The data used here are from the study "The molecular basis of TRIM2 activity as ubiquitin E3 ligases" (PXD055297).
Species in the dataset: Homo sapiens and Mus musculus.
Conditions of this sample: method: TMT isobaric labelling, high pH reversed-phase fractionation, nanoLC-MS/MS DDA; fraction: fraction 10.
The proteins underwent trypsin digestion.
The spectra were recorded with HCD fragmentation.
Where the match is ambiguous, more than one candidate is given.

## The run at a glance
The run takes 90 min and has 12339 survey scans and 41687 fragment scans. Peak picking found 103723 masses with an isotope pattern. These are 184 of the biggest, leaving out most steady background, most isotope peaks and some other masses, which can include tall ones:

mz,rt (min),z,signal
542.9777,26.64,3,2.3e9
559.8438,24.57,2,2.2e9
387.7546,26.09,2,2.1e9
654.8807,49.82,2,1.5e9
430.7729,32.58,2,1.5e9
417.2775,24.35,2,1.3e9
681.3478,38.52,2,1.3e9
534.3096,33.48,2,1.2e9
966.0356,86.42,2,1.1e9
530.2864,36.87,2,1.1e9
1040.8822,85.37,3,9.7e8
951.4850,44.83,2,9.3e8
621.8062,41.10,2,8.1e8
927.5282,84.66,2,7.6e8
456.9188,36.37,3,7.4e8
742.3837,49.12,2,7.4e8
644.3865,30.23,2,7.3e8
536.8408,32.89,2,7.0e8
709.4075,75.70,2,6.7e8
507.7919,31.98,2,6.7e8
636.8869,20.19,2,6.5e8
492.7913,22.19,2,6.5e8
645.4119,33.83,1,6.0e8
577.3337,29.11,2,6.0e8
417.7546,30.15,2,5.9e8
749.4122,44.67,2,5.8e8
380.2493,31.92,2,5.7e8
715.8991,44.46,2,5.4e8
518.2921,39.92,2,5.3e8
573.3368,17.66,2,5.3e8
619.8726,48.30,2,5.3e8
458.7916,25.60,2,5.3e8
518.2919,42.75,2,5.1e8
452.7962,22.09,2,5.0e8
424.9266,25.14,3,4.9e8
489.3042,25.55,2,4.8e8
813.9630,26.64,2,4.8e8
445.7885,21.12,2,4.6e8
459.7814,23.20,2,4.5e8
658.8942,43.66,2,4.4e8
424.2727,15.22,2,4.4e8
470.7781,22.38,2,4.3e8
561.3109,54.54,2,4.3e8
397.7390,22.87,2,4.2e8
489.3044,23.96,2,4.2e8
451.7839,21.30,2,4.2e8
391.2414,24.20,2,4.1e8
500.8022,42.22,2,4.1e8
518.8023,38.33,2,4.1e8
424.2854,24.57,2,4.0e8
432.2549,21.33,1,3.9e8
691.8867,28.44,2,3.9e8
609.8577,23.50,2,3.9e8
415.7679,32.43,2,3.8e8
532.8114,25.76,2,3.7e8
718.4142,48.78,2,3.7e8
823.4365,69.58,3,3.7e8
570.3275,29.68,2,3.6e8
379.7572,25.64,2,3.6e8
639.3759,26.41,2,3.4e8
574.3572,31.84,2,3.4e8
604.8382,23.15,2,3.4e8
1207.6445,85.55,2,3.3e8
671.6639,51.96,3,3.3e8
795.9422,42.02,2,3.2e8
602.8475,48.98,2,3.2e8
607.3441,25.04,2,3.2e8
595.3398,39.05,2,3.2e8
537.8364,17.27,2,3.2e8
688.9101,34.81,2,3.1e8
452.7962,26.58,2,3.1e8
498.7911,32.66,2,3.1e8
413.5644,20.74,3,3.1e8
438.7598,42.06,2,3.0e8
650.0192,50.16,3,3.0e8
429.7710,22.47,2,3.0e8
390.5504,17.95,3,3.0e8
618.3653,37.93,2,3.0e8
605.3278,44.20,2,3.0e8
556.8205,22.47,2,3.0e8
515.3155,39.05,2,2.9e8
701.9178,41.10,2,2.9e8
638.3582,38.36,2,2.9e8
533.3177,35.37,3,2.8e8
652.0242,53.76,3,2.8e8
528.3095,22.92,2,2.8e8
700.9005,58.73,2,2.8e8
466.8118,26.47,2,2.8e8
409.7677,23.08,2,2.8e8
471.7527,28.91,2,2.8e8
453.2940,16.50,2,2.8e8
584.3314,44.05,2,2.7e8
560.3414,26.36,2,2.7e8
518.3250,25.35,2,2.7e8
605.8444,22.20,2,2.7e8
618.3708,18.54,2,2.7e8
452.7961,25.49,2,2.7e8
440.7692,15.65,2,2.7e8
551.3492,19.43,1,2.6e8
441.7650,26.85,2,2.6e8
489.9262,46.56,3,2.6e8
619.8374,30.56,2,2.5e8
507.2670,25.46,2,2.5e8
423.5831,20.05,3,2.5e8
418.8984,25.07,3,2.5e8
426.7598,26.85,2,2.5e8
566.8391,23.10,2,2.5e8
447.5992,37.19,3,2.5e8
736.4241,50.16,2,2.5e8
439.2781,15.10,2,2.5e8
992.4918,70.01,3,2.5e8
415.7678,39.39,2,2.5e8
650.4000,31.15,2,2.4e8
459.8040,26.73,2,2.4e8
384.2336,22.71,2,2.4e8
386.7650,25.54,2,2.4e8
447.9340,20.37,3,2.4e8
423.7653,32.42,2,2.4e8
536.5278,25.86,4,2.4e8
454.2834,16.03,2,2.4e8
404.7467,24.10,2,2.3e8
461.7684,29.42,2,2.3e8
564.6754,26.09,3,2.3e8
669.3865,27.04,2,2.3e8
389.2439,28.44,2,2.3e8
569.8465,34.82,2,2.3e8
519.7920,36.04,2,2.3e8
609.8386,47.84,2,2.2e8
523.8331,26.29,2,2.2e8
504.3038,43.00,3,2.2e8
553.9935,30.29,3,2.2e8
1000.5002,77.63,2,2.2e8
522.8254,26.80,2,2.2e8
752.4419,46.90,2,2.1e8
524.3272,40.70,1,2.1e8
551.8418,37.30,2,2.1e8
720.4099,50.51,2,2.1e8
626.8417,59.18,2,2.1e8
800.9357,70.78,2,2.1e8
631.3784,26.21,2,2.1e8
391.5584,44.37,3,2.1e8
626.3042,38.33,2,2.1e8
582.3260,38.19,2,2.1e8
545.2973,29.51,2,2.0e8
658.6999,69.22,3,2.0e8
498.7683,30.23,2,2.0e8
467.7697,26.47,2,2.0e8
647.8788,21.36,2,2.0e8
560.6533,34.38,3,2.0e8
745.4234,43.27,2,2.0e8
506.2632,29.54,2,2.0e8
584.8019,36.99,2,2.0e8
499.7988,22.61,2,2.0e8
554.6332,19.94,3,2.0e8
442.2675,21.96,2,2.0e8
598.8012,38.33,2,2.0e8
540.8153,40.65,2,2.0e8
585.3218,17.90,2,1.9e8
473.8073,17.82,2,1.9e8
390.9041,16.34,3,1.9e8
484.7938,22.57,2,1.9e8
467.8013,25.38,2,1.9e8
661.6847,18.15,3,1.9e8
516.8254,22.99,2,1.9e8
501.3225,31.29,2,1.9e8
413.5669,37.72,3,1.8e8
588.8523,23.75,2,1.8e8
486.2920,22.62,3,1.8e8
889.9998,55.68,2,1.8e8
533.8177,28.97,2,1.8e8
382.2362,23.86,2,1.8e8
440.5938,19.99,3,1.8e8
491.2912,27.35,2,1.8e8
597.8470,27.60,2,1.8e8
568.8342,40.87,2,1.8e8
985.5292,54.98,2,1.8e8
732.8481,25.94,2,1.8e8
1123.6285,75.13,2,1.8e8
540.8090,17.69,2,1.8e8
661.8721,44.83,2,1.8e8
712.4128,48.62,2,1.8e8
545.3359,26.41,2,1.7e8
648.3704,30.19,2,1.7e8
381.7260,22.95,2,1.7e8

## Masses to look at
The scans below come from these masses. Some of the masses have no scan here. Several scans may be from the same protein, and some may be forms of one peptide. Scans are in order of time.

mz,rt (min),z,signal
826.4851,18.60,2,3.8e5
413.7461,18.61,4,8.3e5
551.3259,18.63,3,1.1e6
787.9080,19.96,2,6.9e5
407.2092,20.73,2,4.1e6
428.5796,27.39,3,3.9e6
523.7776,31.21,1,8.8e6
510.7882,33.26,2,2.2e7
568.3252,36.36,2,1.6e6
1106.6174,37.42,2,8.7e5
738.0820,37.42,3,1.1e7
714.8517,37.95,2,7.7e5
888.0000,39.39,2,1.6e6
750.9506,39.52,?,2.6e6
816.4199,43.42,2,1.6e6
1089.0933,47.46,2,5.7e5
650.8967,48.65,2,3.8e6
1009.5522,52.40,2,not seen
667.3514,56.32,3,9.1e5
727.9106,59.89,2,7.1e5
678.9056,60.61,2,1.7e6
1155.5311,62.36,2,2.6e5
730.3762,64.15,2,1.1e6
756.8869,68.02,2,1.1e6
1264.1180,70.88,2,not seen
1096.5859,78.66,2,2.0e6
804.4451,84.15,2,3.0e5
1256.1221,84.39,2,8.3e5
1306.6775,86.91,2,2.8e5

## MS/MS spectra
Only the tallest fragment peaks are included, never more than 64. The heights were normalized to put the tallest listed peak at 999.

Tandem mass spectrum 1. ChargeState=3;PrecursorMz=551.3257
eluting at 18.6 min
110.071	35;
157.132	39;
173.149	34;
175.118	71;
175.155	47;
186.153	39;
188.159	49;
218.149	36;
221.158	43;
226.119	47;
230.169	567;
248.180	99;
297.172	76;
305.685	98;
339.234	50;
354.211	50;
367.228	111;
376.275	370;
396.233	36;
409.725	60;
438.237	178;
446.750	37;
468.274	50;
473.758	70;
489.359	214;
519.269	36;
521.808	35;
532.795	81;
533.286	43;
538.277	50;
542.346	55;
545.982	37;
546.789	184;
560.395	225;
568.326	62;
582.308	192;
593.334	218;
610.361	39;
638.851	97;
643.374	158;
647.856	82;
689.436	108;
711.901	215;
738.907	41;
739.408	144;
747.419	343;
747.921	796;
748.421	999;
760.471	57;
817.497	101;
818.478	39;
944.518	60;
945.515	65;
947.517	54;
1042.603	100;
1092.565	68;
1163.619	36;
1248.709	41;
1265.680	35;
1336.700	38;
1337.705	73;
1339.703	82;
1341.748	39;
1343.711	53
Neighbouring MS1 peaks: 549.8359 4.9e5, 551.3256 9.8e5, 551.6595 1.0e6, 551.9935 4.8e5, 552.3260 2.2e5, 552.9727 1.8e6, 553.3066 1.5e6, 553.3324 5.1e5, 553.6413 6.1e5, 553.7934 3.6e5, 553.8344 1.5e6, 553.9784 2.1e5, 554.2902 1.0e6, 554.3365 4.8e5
Top candidate: (+229.16)-HSRPQGAEAIK(+229.16)
Match confidence: very high
Protein: DNA-directed RNA polymerase I subunit RPA1 (Polr1a, O35134)
Fragment annotation: Imm-H 110.071, PQ internal 226.119, intact tag 230.169, b(3)-NH3++ 297.172, b(3)++ 305.685, a(1) 339.234, b(4)++ 354.211, b(1) 367.228, y(1) 376.275, b(5)-NH3++ 409.725, b(6)-NH3++ 438.237, b(6)++ 446.750, b(7)-NH3++ 473.758, y(2) 489.359, y(8)++ 521.808, b(8)-NH3++ 538.277, b(8)++ 546.789, y(3) 560.395, b(9)++ 582.308, b(3)-NH3 593.334, b(3) 610.361, b(10)++ 638.851, y(10)++ 643.374, y(4) 689.436, y(5) 760.471, y(6) 817.497, b(7)-H2O 945.515, y(8) 1042.603, b(8) 1092.565, b(9) 1163.619

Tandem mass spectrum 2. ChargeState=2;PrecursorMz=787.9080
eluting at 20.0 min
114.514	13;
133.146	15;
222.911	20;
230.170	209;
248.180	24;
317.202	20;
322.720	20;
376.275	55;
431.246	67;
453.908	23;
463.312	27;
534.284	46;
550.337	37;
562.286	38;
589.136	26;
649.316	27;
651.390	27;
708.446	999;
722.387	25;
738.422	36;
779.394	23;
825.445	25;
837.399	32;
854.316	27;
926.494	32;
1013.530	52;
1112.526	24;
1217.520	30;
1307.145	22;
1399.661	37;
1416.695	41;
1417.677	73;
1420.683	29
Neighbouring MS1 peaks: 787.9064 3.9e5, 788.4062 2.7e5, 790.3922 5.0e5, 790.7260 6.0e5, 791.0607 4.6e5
Top candidate: (+229.16)-SNMSTSSTSSK(+229.16)
Match confidence: very high
Protein: Enhancer of filamentation 1 (Nedd9, O35177)
Fragment annotation: intact tag 230.170, b(1) 317.202, y(1) 376.275, b(2) 431.246, y(2) 463.312, a(3) 534.284, y(3) 550.337, b(3) 562.286, b(4) 649.316, y(4) 651.390, y(5) 738.422, p-NH3++ 779.394, y(6) 825.445, b(6) 837.399, y(7) 926.494, y(8) 1013.530, b(9) 1112.526

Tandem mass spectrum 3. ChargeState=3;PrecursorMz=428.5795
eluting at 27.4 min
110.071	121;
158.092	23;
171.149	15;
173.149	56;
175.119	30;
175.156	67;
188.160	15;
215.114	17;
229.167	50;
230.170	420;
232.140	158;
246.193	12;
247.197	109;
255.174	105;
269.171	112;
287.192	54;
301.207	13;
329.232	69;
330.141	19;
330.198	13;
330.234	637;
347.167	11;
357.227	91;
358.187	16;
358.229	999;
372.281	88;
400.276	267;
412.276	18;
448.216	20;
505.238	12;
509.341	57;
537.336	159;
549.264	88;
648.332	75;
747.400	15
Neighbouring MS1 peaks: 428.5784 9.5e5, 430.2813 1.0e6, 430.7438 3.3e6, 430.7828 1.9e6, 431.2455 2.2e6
Top candidate: (+229.16)-GLHVVTTDGR
Match confidence: very high
Protein: VPS10 domain-containing receptor SorCS3 (Sorcs3, Q8VI51)
Fragment annotation: Imm-H 110.071, y(1)-NH3 158.092, y(1) 175.119, y(2)-NH3 215.114, intact tag 230.170, y(2) 232.140, b(3)++ 269.171, b(1) 287.192, y(3)-NH3 330.141, y(3) 347.167, a(2) 372.281, b(2) 400.276, y(4) 448.216, a(3) 509.341, b(3) 537.336, y(5) 549.264, y(6) 648.332, y(7) 747.400

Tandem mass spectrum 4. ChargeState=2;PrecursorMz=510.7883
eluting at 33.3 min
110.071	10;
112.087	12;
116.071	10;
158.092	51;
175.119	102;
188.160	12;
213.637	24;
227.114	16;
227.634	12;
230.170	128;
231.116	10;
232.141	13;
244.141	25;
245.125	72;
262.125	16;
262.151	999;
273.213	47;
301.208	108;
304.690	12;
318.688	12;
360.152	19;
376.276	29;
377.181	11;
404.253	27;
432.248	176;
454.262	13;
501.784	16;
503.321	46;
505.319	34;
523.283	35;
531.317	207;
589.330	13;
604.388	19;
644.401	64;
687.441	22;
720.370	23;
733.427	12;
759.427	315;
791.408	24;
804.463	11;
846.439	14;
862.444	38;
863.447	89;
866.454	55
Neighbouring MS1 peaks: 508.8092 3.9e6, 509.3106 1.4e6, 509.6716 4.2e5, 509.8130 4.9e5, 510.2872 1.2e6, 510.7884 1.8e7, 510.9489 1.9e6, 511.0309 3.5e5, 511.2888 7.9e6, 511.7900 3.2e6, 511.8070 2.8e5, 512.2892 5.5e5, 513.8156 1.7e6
Top candidate: (+229.16)-AMVIDSR
Match confidence: very high
Protein: Sorting and assembly machinery component 50 homolog (Samm50, Q8BGH2)
Fragment annotation: Imm-R-NH3 112.087, y(1)-NH3 158.092, y(1) 175.119, intact tag 230.170, MV internal 231.116, y(2)-H2O 244.141, y(2)-NH3 245.125, y(2) 262.151, a(1) 273.213, b(1) 301.208, y(3)-NH3 360.152, y(3) 377.181, a(2) 404.253, b(2) 432.248, p-H2O++ 501.784, a(3) 503.321, b(3) 531.317, y(5) 589.330, b(4) 644.401, y(6) 720.370, b(5) 759.427

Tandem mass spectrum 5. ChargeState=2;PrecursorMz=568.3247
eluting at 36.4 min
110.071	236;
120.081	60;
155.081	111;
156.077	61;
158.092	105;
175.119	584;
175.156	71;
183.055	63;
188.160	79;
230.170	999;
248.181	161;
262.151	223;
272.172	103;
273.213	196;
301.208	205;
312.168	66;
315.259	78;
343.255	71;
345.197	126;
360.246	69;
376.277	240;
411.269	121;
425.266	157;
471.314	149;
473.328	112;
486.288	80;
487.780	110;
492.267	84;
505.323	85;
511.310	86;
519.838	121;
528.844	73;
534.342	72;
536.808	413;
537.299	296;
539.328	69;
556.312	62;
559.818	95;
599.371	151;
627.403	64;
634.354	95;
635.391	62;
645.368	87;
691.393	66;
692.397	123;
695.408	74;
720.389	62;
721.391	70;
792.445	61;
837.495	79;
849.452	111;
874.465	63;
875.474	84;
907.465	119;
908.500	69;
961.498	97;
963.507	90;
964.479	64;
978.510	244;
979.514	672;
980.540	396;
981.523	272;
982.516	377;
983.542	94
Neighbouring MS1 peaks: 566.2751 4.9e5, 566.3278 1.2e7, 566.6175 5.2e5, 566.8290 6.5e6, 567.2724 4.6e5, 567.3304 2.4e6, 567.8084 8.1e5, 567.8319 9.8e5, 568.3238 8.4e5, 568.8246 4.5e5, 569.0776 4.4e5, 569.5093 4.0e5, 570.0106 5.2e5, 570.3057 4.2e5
Top candidate: no reliable match

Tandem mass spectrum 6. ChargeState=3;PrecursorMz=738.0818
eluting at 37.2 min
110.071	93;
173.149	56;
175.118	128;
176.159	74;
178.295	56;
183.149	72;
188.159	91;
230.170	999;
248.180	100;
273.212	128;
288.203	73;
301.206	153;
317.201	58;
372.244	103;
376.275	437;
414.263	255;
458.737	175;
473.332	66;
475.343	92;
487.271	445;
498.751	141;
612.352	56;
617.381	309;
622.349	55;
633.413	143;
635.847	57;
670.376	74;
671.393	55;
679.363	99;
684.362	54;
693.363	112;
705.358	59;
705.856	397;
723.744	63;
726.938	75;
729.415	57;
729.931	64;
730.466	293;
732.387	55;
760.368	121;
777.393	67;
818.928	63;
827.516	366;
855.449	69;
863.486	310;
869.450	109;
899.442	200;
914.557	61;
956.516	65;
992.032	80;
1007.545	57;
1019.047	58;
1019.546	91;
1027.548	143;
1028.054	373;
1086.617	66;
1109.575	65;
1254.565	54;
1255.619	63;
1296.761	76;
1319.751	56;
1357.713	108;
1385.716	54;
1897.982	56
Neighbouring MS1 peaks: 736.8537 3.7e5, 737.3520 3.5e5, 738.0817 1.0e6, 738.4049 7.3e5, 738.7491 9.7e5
Top candidate: (+229.16)-AADSGERPLATSPPGTVK(+229.16)
Match confidence: very high
Protein: Protein Wiz (Wiz, O88286)
Fragment annotation: intact tag 230.170, a(1) 273.212, b(1) 301.206, b(2) 372.244, y(1) 376.275, y(6)++ 414.263, b(7)++ 458.737, y(2) 475.343, b(3) 487.271, b(8)-NH3++ 498.751, y(4) 633.413, b(12)-H2O++ 684.362, b(12)++ 693.363, y(12)++ 726.938, y(5) 730.466, b(6) 760.368, b(15)++ 818.928, y(6) 827.516, y(15)++ 863.486, b(16)++ 869.450, b(7)-NH3 899.442, y(7) 914.557, y(17)++ 956.516, b(9)-NH3 1109.575, y(11) 1296.761, b(12) 1385.716

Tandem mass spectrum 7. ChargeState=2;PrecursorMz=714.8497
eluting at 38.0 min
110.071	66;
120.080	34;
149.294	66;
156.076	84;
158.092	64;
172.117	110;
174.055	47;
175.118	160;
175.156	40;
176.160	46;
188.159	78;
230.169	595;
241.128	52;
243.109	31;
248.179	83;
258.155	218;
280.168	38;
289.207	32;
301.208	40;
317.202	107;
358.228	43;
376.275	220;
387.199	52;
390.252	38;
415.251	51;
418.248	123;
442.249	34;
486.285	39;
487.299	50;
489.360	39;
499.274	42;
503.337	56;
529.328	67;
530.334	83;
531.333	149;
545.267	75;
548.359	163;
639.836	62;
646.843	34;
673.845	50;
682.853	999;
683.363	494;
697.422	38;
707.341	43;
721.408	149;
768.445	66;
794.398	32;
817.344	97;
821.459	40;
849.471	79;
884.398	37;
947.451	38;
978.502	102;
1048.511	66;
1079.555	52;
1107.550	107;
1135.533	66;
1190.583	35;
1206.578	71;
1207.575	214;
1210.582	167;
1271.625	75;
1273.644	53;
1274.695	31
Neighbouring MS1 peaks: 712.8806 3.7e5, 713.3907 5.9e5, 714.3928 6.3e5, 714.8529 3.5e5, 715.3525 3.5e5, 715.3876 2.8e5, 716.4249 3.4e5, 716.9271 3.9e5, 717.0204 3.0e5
Top candidate: (+229.16)-STLW(+3.99)QEEM(+15.99)R
Match confidence: high
Protein: Myosin phosphatase Rho-interacting protein (Mprip, P97434)
Fragment annotation: y(1)-NH3 158.092, y(1) 175.118, intact tag 230.169, y(2)-CH4SO 258.155, a(1) 289.207, b(1) 317.202, y(3)-CH4SO 387.199, a(2) 390.252, b(2) 418.248, a(3) 503.337, b(3) 531.333, p-CH4SO++ 682.853, b(4) 721.408, b(5) 849.471, y(7)-CH4SO 947.451, b(6) 978.502, y(8)-CH4SO 1048.511, a(7) 1079.555, b(7) 1107.550, b(8)-CH4SO 1190.583

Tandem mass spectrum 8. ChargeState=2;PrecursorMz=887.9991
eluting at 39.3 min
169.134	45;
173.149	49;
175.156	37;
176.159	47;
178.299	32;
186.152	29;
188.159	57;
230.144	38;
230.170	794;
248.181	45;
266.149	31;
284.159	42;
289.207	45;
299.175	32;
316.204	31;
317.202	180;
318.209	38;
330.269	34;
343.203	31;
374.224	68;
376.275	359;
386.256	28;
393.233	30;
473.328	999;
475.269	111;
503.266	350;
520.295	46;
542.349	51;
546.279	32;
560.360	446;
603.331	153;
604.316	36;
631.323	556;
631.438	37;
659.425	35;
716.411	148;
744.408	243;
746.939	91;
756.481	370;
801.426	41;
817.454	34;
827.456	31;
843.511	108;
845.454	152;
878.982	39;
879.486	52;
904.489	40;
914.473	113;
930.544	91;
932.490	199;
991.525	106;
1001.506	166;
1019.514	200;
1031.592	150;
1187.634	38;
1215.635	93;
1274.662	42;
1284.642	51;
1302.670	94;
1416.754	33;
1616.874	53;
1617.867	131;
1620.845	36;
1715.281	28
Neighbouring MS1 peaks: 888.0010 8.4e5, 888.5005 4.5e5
Top candidate: (+229.16)-SGEQITSSPVSPK(+229.16)
Match confidence: very high
Protein: Inositol hexakisphosphate and diphosphoinositol-pentakisphosphate kinase 2 (PPIP5K2, O43314, Homo sapiens)
Fragment annotation: intact tag 230.170, SPV-H2O internal 266.149, SPV internal 284.159, a(1) 289.207, b(1) 317.202, b(2) 374.224, y(1) 376.275, y(2) 473.328, a(3) 475.269, b(3) 503.266, y(3)-H2O 542.349, y(3) 560.360, a(4) 603.331, b(4) 631.323, y(4) 659.425, a(5) 716.411, b(5) 744.408, y(5) 756.481, y(6) 843.511, b(6) 845.454, p-NH3++ 879.486, a(7) 904.489, b(7)-H2O 914.473, y(7) 930.544, b(7) 932.490, a(8) 991.525, b(8)-H2O 1001.506, b(8) 1019.514, y(8) 1031.592, b(10) 1215.635, b(11) 1302.670

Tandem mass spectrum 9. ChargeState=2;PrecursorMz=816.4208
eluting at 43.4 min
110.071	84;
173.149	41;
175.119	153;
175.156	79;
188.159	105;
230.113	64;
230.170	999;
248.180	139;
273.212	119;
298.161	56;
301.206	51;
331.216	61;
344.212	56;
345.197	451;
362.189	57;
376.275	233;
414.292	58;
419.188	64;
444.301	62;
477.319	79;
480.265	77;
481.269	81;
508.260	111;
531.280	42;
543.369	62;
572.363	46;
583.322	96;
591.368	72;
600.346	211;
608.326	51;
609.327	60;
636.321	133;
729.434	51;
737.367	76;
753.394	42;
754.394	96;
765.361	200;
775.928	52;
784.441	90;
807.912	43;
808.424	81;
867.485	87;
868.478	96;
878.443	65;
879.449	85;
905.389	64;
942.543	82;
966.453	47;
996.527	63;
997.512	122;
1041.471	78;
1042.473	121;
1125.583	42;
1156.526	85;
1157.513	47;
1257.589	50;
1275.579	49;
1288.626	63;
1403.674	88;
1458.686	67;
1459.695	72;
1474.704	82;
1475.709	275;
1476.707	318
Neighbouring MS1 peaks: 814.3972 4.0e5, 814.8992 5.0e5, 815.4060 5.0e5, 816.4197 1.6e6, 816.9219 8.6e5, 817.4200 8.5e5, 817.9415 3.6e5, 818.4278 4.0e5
Top candidate: (+229.16)-DYQELM(+31.99)NTK(+229.16)
Match confidence: high
Protein: Keratin, type II cytoskeletal 1 (KRT1, P04264, Homo sapiens) (or a close relative), a common contaminant
Fragment annotation: intact tag 230.170, b(1) 345.197, y(1) 376.275, y(2) 477.319, a(2) 480.265, b(2) 508.260, y(3) 591.368, a(3) 608.326, b(3) 636.321, y(4)-NH3 737.367, y(4) 754.394, b(4) 765.361, p-NH3++ 807.912, y(5) 867.485, b(5) 878.443, y(6) 996.527, b(6) 1041.471

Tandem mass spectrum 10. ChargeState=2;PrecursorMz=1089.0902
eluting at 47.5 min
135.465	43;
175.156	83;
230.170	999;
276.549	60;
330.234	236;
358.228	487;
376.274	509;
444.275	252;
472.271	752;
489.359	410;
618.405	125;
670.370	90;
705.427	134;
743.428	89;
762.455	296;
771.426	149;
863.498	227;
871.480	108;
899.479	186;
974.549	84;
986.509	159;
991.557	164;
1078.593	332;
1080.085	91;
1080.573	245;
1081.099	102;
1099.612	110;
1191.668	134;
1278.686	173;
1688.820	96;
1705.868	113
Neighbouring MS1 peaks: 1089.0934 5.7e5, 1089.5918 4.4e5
Top candidate: (+229.16)-QNPTTQSLSQTGSELK(+229.16)
Match confidence: very high
Protein: ATP-dependent DNA helicase DDX11 (Ddx11, Q6AXC6)
Fragment annotation: intact tag 230.170, a(1) 330.234, b(1) 358.228, y(1) 376.274, a(2) 444.275, b(2) 472.271, y(2) 489.359, y(3) 618.405, b(4) 670.370, y(4) 705.427, a(5) 743.428, y(5) 762.455, b(5) 771.426, y(6) 863.498, a(6) 871.480, b(6) 899.479, y(7)-NH3 974.549, b(7) 986.509, y(7) 991.557, y(8) 1078.593, p-H2O++ 1080.085, p-NH3++ 1080.573, b(8) 1099.612, y(9) 1191.668, y(10) 1278.686, b(14) 1688.820

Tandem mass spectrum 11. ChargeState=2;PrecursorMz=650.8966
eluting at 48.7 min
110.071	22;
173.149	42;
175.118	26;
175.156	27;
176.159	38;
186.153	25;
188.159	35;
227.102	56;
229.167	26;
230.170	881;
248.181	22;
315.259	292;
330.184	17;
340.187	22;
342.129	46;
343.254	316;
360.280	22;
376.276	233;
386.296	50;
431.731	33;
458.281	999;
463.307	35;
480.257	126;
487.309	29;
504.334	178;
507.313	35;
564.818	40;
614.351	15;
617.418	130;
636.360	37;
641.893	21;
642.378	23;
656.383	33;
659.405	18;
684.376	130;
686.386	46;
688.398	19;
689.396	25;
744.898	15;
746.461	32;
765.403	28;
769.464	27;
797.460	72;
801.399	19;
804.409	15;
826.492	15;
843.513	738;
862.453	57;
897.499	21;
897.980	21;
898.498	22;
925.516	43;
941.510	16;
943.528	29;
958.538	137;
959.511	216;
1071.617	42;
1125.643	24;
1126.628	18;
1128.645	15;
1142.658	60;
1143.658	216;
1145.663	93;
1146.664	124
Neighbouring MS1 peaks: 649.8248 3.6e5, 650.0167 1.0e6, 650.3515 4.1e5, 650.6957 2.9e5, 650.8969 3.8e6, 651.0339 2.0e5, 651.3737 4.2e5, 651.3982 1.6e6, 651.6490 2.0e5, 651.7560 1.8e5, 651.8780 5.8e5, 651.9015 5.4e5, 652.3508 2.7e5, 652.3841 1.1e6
Top candidate: (+229.16)-IDPEIQK(+229.16)
Match confidence: high
Alternatives: (+229.16)-LDPEIQK(+229.16) (very low)
The I/L forms fit the peaks equally well.
Protein: Keratin, type II cytoskeletal 1 (KRT1, P04264, Homo sapiens) (or a close relative), a common contaminant
Fragment annotation for the first candidate: PE internal 227.102, intact tag 230.170, a(1) 315.259, PEI internal 340.187, DPE internal 342.129, b(1) 343.254, y(1) 376.276, b(2) 458.281, y(2)-NH3 487.309, y(2) 504.334, y(3) 617.418, p-H2O++ 641.893, p-NH3++ 642.378, a(4) 656.383, b(4) 684.376, y(4) 746.461, a(5) 769.464, b(5) 797.460, y(5)-NH3 826.492, y(5) 843.513, b(6) 925.516, y(6)-NH3 941.510, y(6) 958.538

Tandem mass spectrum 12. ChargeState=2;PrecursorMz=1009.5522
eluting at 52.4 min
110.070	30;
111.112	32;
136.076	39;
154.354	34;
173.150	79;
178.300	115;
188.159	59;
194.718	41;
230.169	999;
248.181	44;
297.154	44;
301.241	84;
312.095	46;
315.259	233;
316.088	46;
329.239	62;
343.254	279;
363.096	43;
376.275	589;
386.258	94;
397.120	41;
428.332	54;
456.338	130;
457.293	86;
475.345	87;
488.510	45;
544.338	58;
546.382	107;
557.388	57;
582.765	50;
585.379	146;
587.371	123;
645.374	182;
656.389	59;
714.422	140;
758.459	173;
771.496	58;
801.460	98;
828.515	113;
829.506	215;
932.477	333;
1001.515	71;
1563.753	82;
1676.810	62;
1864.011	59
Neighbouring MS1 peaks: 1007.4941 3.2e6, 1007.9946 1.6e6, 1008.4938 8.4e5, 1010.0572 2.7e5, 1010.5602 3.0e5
Top candidate: (+229.16)-IIEESTQC(+57.02)GPQAVK(+229.16)
Match confidence: very high
Protein: DNA-directed RNA polymerase I subunit RPA1 (Polr1a, O35134)
Fragment annotation: intact tag 230.169, PQA internal 297.154, a(1) 315.259, b(1) 343.254, y(1) 376.275, b(2) 456.338, y(2) 475.345, y(3) 546.382, a(3) 557.388, b(3) 585.379, b(4) 714.422, y(5) 771.496, b(5) 801.460, y(6) 828.515

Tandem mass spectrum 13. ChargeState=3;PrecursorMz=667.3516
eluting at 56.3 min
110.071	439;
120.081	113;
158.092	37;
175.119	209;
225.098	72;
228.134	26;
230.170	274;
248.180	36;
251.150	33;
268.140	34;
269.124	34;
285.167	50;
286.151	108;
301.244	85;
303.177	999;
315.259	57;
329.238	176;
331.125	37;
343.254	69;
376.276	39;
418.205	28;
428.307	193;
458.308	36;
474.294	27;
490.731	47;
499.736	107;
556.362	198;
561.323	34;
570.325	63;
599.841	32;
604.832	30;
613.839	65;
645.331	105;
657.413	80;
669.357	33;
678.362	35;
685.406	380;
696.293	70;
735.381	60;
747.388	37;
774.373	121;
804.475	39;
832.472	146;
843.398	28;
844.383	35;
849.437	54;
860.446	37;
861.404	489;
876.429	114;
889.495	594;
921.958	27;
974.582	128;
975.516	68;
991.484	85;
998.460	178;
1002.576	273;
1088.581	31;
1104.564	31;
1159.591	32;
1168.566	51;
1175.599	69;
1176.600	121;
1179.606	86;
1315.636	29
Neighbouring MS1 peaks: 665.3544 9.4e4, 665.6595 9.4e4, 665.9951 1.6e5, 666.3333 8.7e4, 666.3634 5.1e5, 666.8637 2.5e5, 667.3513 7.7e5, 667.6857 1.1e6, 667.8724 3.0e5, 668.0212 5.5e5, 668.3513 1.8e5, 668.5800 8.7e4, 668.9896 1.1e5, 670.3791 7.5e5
Top candidate: (+229.16)-VVQEFGLHSENLDQR
Match confidence: very high
Protein: Terminal uridylyltransferase 7 (Tut7, Q5BLK4)
Fragment annotation: Imm-H 110.071, Imm-F 120.081, y(1)-NH3 158.092, y(1) 175.119, HS internal 225.098, VQ internal 228.134, intact tag 230.170, LH internal 251.150, y(2)-H2O 285.167, y(2)-NH3 286.151, a(1) 301.244, y(2) 303.177, b(1) 329.238, SEN internal 331.125, y(3) 418.205, b(2) 428.307, y(8)-H2O++ 490.731, y(8)++ 499.736, b(3) 556.362, b(8)-H2O++ 561.323, b(8)++ 570.325, b(9)-H2O++ 604.832, b(9)++ 613.839, y(5) 645.331, a(4) 657.413, b(10)-H2O++ 669.357, b(10)++ 678.362, b(4) 685.406, b(11)++ 735.381, y(6) 774.373, a(5) 804.475, b(5) 832.472, y(7)-H2O 843.398, y(7)-NH3 844.383, b(13)++ 849.437, y(7) 861.404, b(6) 889.495, a(7) 974.582, y(8) 998.460, b(7) 1002.576, y(10) 1168.566, y(11) 1315.636

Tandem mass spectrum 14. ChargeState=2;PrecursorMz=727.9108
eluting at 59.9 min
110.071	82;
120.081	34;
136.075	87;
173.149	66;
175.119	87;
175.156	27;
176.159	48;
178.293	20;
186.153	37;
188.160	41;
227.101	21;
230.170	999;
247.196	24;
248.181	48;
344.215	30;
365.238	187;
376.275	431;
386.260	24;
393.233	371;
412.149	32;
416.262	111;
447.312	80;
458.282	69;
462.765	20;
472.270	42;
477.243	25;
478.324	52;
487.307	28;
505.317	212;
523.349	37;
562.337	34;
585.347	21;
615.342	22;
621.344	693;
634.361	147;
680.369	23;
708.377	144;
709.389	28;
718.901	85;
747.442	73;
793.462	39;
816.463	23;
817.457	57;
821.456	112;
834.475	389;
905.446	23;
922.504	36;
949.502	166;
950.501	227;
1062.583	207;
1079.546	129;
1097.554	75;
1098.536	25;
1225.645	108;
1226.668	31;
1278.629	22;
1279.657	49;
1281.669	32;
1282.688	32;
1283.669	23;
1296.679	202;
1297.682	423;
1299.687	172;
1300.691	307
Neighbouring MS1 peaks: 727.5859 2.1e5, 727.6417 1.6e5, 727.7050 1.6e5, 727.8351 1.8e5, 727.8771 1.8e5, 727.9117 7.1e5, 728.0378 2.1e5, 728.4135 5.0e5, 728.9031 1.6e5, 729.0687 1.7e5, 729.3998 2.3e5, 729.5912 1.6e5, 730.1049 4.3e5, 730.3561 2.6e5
Top candidate: (+229.16)-YLDSLEEK(+229.16)
Match confidence: very high
Protein: Snf2-related CREBBP activator protein (Srcap, A0A087WQ44)
Fragment annotation: Imm-Y 136.075, intact tag 230.170, a(1) 365.238, y(1) 376.275, b(1) 393.233, a(2) 478.324, y(2)-H2O 487.307, y(2) 505.317, b(3) 621.344, y(3) 634.361, b(4) 708.377, p-H2O++ 718.901, y(4) 747.442, a(5) 793.462, y(5)-H2O 816.463, y(5)-NH3 817.457, b(5) 821.456, y(5) 834.475, a(6) 922.504, y(6) 949.502, b(6) 950.501, y(7) 1062.583, b(7) 1079.546

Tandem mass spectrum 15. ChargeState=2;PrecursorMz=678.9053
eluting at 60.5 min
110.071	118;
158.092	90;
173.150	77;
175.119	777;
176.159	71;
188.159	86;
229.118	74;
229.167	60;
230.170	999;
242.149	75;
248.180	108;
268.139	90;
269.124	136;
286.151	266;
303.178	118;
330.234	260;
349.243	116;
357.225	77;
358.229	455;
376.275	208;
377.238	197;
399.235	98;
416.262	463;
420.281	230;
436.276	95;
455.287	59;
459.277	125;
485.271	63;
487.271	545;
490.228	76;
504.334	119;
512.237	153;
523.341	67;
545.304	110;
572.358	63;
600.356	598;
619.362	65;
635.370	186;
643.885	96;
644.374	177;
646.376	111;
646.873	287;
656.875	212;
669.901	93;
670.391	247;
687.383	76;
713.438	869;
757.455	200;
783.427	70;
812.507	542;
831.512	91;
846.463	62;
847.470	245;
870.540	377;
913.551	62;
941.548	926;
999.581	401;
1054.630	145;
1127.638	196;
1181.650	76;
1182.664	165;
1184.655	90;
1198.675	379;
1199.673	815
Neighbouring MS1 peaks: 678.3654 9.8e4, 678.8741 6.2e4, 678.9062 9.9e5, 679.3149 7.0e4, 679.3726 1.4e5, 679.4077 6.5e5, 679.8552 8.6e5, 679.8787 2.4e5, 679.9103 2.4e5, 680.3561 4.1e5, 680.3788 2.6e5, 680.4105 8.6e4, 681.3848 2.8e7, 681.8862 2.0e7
Top candidate: (+229.16)-QELLVEIQR
Match confidence: very high
Protein: Cytohesin-2 (Cyth2, P63034)
Fragment annotation: y(1)-NH3 158.092, y(1) 175.119, VE internal 229.118, intact tag 230.170, IQ internal 242.149, y(2)-NH3 286.151, y(2) 303.178, a(1) 330.234, b(1) 358.229, y(3)-NH3 399.235, y(3) 416.262, ELLV internal 455.287, a(2) 459.277, b(2) 487.271, y(4) 545.304, a(3) 572.358, b(3) 600.356, y(5) 644.374, p-H2O++ 669.901, p-NH3++ 670.391, b(4) 713.438, y(6) 757.455, b(5) 812.507, y(7) 870.540, a(6) 913.551, b(6) 941.548, y(8) 999.581, b(7) 1054.630

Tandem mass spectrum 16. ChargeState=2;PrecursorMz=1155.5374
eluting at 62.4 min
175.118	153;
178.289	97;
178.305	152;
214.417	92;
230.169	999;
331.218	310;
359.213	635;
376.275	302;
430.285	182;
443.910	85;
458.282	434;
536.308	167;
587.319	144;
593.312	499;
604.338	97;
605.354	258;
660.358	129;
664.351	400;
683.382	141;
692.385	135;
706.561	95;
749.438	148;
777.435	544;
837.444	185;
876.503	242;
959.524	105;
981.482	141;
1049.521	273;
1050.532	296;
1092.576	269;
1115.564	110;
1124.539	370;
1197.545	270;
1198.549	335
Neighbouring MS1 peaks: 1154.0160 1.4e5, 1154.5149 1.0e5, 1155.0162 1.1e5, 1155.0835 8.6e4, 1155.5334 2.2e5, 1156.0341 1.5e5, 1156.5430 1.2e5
Top candidate: (+229.16)-EVFSSSDTDPDM(+15.99)AFC(+57.02)K(+229.16)
Match confidence: very high
Protein: Multifunctional procollagen lysine hydroxylase and glycosyltransferase LH3 (Plod3, Q9R0E1)
Fragment annotation: intact tag 230.169, a(1) 331.218, b(1) 359.213, y(1) 376.275, a(2) 430.285, b(2) 458.282, y(2) 536.308, b(3) 605.354, y(3) 683.382, b(4) 692.385, b(7) 981.482, b(9) 1197.545, b(9) M+1 1198.549

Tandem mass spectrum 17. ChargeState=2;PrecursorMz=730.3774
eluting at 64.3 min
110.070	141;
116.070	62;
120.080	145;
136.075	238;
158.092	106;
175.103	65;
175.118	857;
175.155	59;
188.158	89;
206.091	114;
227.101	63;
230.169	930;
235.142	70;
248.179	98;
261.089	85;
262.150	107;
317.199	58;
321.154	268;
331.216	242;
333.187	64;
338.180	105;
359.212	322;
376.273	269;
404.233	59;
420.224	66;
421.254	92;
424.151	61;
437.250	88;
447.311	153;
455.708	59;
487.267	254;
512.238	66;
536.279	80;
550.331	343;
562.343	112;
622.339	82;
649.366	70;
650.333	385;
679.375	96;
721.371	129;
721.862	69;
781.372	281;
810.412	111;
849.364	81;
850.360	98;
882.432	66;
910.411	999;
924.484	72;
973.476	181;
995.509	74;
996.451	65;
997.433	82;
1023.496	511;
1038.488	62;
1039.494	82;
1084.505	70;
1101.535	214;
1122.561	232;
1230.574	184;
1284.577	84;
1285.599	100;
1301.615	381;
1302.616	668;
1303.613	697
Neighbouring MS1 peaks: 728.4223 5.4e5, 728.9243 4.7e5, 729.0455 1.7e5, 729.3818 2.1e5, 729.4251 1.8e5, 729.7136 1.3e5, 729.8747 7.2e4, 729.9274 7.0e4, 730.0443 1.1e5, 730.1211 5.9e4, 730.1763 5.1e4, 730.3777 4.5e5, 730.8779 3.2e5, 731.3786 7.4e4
Top candidate: (+229.16)-EQYMELVYR
Match confidence: very high
Protein: DNA-directed RNA polymerase I subunit RPA1 (Polr1a, O35134)
Fragment annotation: Imm-Y 136.075, y(1)-NH3 158.092, y(1) 175.118, intact tag 230.169, ME internal 261.089, y(2)-NH3 321.154, a(1) 331.216, y(2) 338.180, b(1) 359.212, y(3)-NH3 420.224, YME internal 424.151, y(3) 437.250, b(2) 487.267, y(4) 550.331, a(3) 622.339, b(3) 650.333, y(5) 679.375, p-H2O++ 721.371, p-NH3++ 721.862, b(4) 781.372, y(6) 810.412, b(5) 910.411, y(7) 973.476, b(6) 1023.496, y(8)-NH3 1084.505, y(8) 1101.535, b(7) 1122.561

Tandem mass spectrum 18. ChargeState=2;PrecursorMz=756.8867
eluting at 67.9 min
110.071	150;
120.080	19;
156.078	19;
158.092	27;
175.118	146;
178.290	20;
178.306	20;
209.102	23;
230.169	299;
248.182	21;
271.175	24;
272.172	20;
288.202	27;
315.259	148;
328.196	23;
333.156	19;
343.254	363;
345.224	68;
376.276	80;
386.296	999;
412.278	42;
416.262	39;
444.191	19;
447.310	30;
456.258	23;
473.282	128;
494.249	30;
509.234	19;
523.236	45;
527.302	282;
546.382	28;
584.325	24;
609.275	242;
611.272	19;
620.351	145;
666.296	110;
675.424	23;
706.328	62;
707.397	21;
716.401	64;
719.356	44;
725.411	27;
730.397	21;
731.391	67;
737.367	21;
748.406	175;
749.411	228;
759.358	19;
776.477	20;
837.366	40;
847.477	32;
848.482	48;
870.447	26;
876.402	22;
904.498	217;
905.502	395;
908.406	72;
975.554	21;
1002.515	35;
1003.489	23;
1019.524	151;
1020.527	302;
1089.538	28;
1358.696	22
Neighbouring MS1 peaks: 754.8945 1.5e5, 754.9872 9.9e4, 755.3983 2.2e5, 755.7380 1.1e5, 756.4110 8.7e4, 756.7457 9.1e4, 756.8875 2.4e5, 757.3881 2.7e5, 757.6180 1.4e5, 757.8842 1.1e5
Top candidate: (+229.16)-IC(+47.98)DGVQFGAGIR
Match confidence: high
Protein: Sorting and assembly machinery component 50 homolog (Samm50, Q8BGH2)
Fragment annotation: Imm-F 120.080, y(1)-NH3 158.092, y(1) 175.118, intact tag 230.169, y(2)-NH3 271.175, y(2) 288.202, a(1) 315.259, y(3)-NH3 328.196, QFG internal 333.156, b(1) 343.254, y(3) 345.224, y(4) 416.262, y(5)-NH3 456.258, y(5) 473.282, b(2) 494.249, b(3) 609.275, y(6) 620.351, b(4) 666.296, y(7) 748.406, y(8) 847.477, b(6)-NH3 876.402, y(9) 904.498, y(10) 1019.524

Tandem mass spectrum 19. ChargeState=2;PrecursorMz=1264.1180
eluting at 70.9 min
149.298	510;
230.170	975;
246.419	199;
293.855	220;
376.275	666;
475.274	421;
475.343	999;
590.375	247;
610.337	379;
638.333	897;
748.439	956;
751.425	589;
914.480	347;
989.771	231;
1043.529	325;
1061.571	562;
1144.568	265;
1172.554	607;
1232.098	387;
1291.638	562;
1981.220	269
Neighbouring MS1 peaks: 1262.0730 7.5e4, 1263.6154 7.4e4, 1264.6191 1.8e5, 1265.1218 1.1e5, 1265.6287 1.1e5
Top candidate: (+229.16)-TGSYIYEEFM(+15.99)PTDGTDVK(+229.16)
Match confidence: very high
Protein: Inositol hexakisphosphate and diphosphoinositol-pentakisphosphate kinase 2 (PPIP5K2, O43314, Homo sapiens) (or a close relative)
Fragment annotation: intact tag 230.170, y(1) 376.275, b(3) 475.274, y(2) 475.343, y(3) 590.375, a(4) 610.337, b(4) 638.333, y(5) 748.439, b(5) 751.425, b(6) 914.480, b(7) 1043.529, y(8) 1061.571, a(8) 1144.568, b(8) 1172.554

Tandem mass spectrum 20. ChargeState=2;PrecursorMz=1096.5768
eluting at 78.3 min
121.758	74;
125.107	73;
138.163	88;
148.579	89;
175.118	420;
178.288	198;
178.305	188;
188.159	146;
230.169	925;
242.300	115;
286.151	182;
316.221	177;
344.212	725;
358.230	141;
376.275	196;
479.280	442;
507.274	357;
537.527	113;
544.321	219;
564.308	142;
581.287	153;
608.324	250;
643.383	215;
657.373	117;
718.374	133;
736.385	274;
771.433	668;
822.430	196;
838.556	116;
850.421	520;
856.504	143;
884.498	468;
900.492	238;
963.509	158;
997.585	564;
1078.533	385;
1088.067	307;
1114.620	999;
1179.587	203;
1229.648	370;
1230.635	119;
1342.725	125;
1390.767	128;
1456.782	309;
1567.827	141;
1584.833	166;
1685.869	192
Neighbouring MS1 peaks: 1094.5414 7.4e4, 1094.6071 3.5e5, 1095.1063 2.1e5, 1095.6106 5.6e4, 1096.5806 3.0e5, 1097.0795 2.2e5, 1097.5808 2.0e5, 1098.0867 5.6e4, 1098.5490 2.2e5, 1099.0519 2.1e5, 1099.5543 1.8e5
Top candidate: (+229.16)-NYTQNIDTLEQVAGIQR
Match confidence: very high
Protein: NAD-dependent protein deacetylase sirtuin-1 (Sirt1, Q923E4)
Fragment annotation: y(1) 175.118, intact tag 230.169, y(2)-NH3 286.151, a(1) 316.221, b(1) 344.212, a(2) 479.280, b(2) 507.274, y(5) 544.321, b(3) 608.324, y(6) 643.383, b(4)-H2O 718.374, b(4) 736.385, a(5) 822.430, b(5) 850.421, y(8) 900.492, b(6) 963.509, b(7) 1078.533, p-NH3++ 1088.067, y(10) 1114.620, b(8) 1179.587, y(11) 1229.648, y(12) 1342.725, y(13) 1456.782, y(14)-NH3 1567.827, y(14) 1584.833, y(15) 1685.869

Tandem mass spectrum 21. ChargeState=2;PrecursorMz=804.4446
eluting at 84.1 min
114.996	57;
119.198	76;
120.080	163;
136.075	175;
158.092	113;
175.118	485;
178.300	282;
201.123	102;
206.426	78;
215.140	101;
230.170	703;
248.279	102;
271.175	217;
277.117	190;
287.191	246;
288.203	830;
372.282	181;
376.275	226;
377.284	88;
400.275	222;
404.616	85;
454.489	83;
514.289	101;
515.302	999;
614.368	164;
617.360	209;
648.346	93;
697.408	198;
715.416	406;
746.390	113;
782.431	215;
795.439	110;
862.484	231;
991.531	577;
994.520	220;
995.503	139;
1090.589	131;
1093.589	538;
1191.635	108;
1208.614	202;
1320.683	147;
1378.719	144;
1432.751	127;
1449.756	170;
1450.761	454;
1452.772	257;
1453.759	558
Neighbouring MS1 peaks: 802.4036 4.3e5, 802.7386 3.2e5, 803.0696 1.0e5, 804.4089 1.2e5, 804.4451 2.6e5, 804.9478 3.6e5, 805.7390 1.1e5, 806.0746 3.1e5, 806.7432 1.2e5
Top candidate: (+229.16)-GLDVTFEVTELR
Match confidence: very high
Protein: Sorting and assembly machinery component 50 homolog (Samm50, Q8BGH2)
Fragment annotation: Imm-F 120.080, y(1)-NH3 158.092, y(1) 175.118, VT internal 201.123, intact tag 230.170, y(2)-NH3 271.175, FE internal 277.117, b(1) 287.191, y(2) 288.203, a(2) 372.282, b(2) 400.275, b(3) 515.302, b(4) 614.368, y(5) 617.360, b(5)-H2O 697.408, b(5) 715.416, p-H2O++ 795.439, b(6) 862.484, b(7) 991.531, y(8) 994.520, b(8) 1090.589, y(9) 1093.589, b(9) 1191.635, y(10) 1208.614, b(10) 1320.683

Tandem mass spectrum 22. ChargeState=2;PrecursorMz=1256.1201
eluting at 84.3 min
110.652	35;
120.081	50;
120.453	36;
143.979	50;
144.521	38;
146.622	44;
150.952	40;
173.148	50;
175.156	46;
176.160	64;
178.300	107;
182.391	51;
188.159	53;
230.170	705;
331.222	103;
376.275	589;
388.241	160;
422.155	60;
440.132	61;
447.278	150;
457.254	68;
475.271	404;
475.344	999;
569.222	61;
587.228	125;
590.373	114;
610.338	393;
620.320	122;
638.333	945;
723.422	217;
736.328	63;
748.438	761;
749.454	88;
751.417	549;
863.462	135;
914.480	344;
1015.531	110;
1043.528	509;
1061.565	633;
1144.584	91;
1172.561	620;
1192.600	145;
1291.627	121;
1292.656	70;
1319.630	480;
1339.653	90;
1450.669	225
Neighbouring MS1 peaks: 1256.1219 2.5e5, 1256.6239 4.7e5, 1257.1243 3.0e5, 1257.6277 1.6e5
Against scan 19, the neutral mass is about 16.00 Da lighter. Recurring here: that scan's b(6), b(7), b(8), y(1), y(2), y(3), y(5) and y(8).
Top candidate: (+229.16)-TGSYIYEEFMPTDGTDVK(+229.16)
Match confidence: very high
Protein: Inositol hexakisphosphate and diphosphoinositol-pentakisphosphate kinase 2 (PPIP5K2, O43314, Homo sapiens) (or a close relative)
Fragment annotation: Imm-F 120.081, intact tag 230.170, b(1) 331.222, y(1) 376.275, b(2) 388.241, YEE internal 422.155, a(3) 447.278, b(3)-H2O 457.254, b(3) 475.271, y(2) 475.344, YEEF internal 569.222, PTDGTD internal 587.228, y(3) 590.373, a(4) 610.338, b(4)-H2O 620.320, b(4) 638.333, a(5) 723.422, y(5) 748.438, b(5) 751.417, y(6) 863.462, b(6) 914.480, a(7) 1015.531, b(7) 1043.528, y(8) 1061.565, b(8) 1172.561, y(9) 1192.600, b(9) 1319.630, y(10) 1339.653, b(10) 1450.669

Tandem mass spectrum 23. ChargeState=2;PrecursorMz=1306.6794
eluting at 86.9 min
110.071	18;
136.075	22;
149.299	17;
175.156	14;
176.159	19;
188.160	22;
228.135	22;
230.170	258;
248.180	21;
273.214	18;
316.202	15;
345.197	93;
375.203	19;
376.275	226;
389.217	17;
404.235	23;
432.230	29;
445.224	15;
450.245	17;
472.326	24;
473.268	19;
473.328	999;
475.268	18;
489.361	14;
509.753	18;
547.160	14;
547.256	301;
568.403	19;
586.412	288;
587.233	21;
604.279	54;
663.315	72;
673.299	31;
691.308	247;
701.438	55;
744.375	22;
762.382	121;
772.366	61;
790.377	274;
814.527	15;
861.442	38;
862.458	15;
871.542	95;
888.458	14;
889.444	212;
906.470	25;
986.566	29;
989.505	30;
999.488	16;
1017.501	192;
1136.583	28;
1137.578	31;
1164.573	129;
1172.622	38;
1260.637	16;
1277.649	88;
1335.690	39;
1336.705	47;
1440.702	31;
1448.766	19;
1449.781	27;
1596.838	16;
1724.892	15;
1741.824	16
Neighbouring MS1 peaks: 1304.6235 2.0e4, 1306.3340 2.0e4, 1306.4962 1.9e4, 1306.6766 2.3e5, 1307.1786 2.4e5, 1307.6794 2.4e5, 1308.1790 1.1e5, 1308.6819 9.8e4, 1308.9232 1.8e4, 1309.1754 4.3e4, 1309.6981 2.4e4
Top candidate: (+229.16)-DSDGSVVQFLYGEDGLDIPK(+229.16)
Match confidence: very high
Protein: DNA-directed RNA polymerase I subunit RPA1 (Polr1a, O35134)
Fragment annotation: Imm-Y 136.075, VQ internal 228.135, intact tag 230.170, b(1) 345.197, VQF internal 375.203, y(1) 376.275, QFL internal 389.217, a(2) 404.235, b(2) 432.230, y(2) 473.328, b(3) 547.256, y(3)-H2O 568.403, y(3) 586.412, b(4) 604.279, a(5) 663.315, b(5)-H2O 673.299, b(5) 691.308, y(4) 701.438, a(6) 762.382, b(6)-H2O 772.366, b(6) 790.377, y(5) 814.527, y(13)++ 862.458, y(6) 871.542, b(7) 889.444, y(7) 986.566, a(8) 989.505, b(8)-H2O 999.488, b(8) 1017.501, a(9) 1136.583, a(9) M+1 1137.578, b(9) 1164.573, y(9) 1172.622, b(10)-NH3 1260.637, b(10) 1277.649, y(10) 1335.690, b(11) 1440.702, y(11) 1448.766, y(11) M+1 1449.781, b(14) 1741.824

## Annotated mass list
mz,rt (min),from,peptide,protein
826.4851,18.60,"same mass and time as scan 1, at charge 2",(+229.16)-HSRPQGAEAIK(+229.16),Polr1a
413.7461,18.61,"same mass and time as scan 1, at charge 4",(+229.16)-HSRPQGAEAIK(+229.16),Polr1a
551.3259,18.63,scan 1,(+229.16)-HSRPQGAEAIK(+229.16),Polr1a
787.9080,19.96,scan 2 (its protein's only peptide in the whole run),(+229.16)-SNMSTSSTSSK(+229.16),Nedd9 (rests on one peptide)
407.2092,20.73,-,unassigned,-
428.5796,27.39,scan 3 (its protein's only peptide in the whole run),(+229.16)-GLHVVTTDGR,Sorcs3 (rests on one peptide)
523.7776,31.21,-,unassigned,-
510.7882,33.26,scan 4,(+229.16)-AMVIDSR,Samm50
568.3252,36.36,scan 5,unassigned,-
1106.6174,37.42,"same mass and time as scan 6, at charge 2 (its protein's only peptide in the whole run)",(+229.16)-AADSGERPLATSPPGTVK(+229.16),Wiz (rests on one peptide)
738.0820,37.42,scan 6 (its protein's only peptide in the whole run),(+229.16)-AADSGERPLATSPPGTVK(+229.16),Wiz (rests on one peptide)
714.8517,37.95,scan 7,(+229.16)-STLW(+3.99)QEEM(+15.99)R,Mprip
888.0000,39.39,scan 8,(+229.16)-SGEQITSSPVSPK(+229.16),PPIP5K2
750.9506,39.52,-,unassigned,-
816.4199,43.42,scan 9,(+229.16)-DYQELM(+31.99)NTK(+229.16),"KRT1 of Homo sapiens (or a close relative), a contaminant"
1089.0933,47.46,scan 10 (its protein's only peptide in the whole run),(+229.16)-QNPTTQSLSQTGSELK(+229.16),Ddx11 (rests on one peptide)
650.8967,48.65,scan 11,(+229.16)-IDPEIQK(+229.16),"KRT1 of Homo sapiens (or a close relative), a contaminant"
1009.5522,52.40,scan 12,(+229.16)-IIEESTQC(+57.02)GPQAVK(+229.16),Polr1a
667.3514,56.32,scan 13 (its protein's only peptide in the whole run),(+229.16)-VVQEFGLHSENLDQR,Tut7 (rests on one peptide)
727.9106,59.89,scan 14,(+229.16)-YLDSLEEK(+229.16),Srcap
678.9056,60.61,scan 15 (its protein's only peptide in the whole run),(+229.16)-QELLVEIQR,Cyth2 (rests on one peptide)
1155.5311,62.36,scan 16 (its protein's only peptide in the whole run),(+229.16)-EVFSSSDTDPDM(+15.99)AFC(+57.02)K(+229.16),Plod3 (rests on one peptide)
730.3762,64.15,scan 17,(+229.16)-EQYMELVYR,Polr1a
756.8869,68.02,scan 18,(+229.16)-IC(+47.98)DGVQFGAGIR,Samm50
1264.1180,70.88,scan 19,(+229.16)-TGSYIYEEFM(+15.99)PTDGTDVK(+229.16),PPIP5K2 (or a close relative)
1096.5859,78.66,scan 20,(+229.16)-NYTQNIDTLEQVAGIQR,Sirt1
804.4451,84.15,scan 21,(+229.16)-GLDVTFEVTELR,Samm50
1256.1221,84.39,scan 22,(+229.16)-TGSYIYEEFMPTDGTDVK(+229.16),PPIP5K2 (or a close relative)
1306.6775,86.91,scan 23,(+229.16)-DSDGSVVQFLYGEDGLDIPK(+229.16),Polr1a

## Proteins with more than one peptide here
- Scans 1, 12, 17 and 23: 4 peptides of DNA-directed RNA polymerase I subunit RPA1 (Polr1a, O35134). These scans cover residues 658-666, 822-835, 1016-1035 and 1486-1496 of its 1717 residues.
- Scans 4, 18 and 21: 3 peptides of Sorting and assembly machinery component 50 homolog (Samm50, Q8BGH2). These scans cover residues 115-126, 261-267 and 456-467 of its 469 residues.
- Scans 8, 19 and 22: 2 peptides of Inositol hexakisphosphate and diphosphoinositol-pentakisphosphate kinase 2 (PPIP5K2, O43314, Homo sapiens). These scans cover residues 231-248 and 1006-1018 of its 1243 residues. 1 of the peptides could also come from a close relative.
- Scans 9 and 11: 2 peptides of Keratin, type II cytoskeletal 1 (KRT1, P04264, Homo sapiens), a common contaminant. These scans cover residues 169-175 and 464-472 of its 644 residues. Each could also come from a close relative.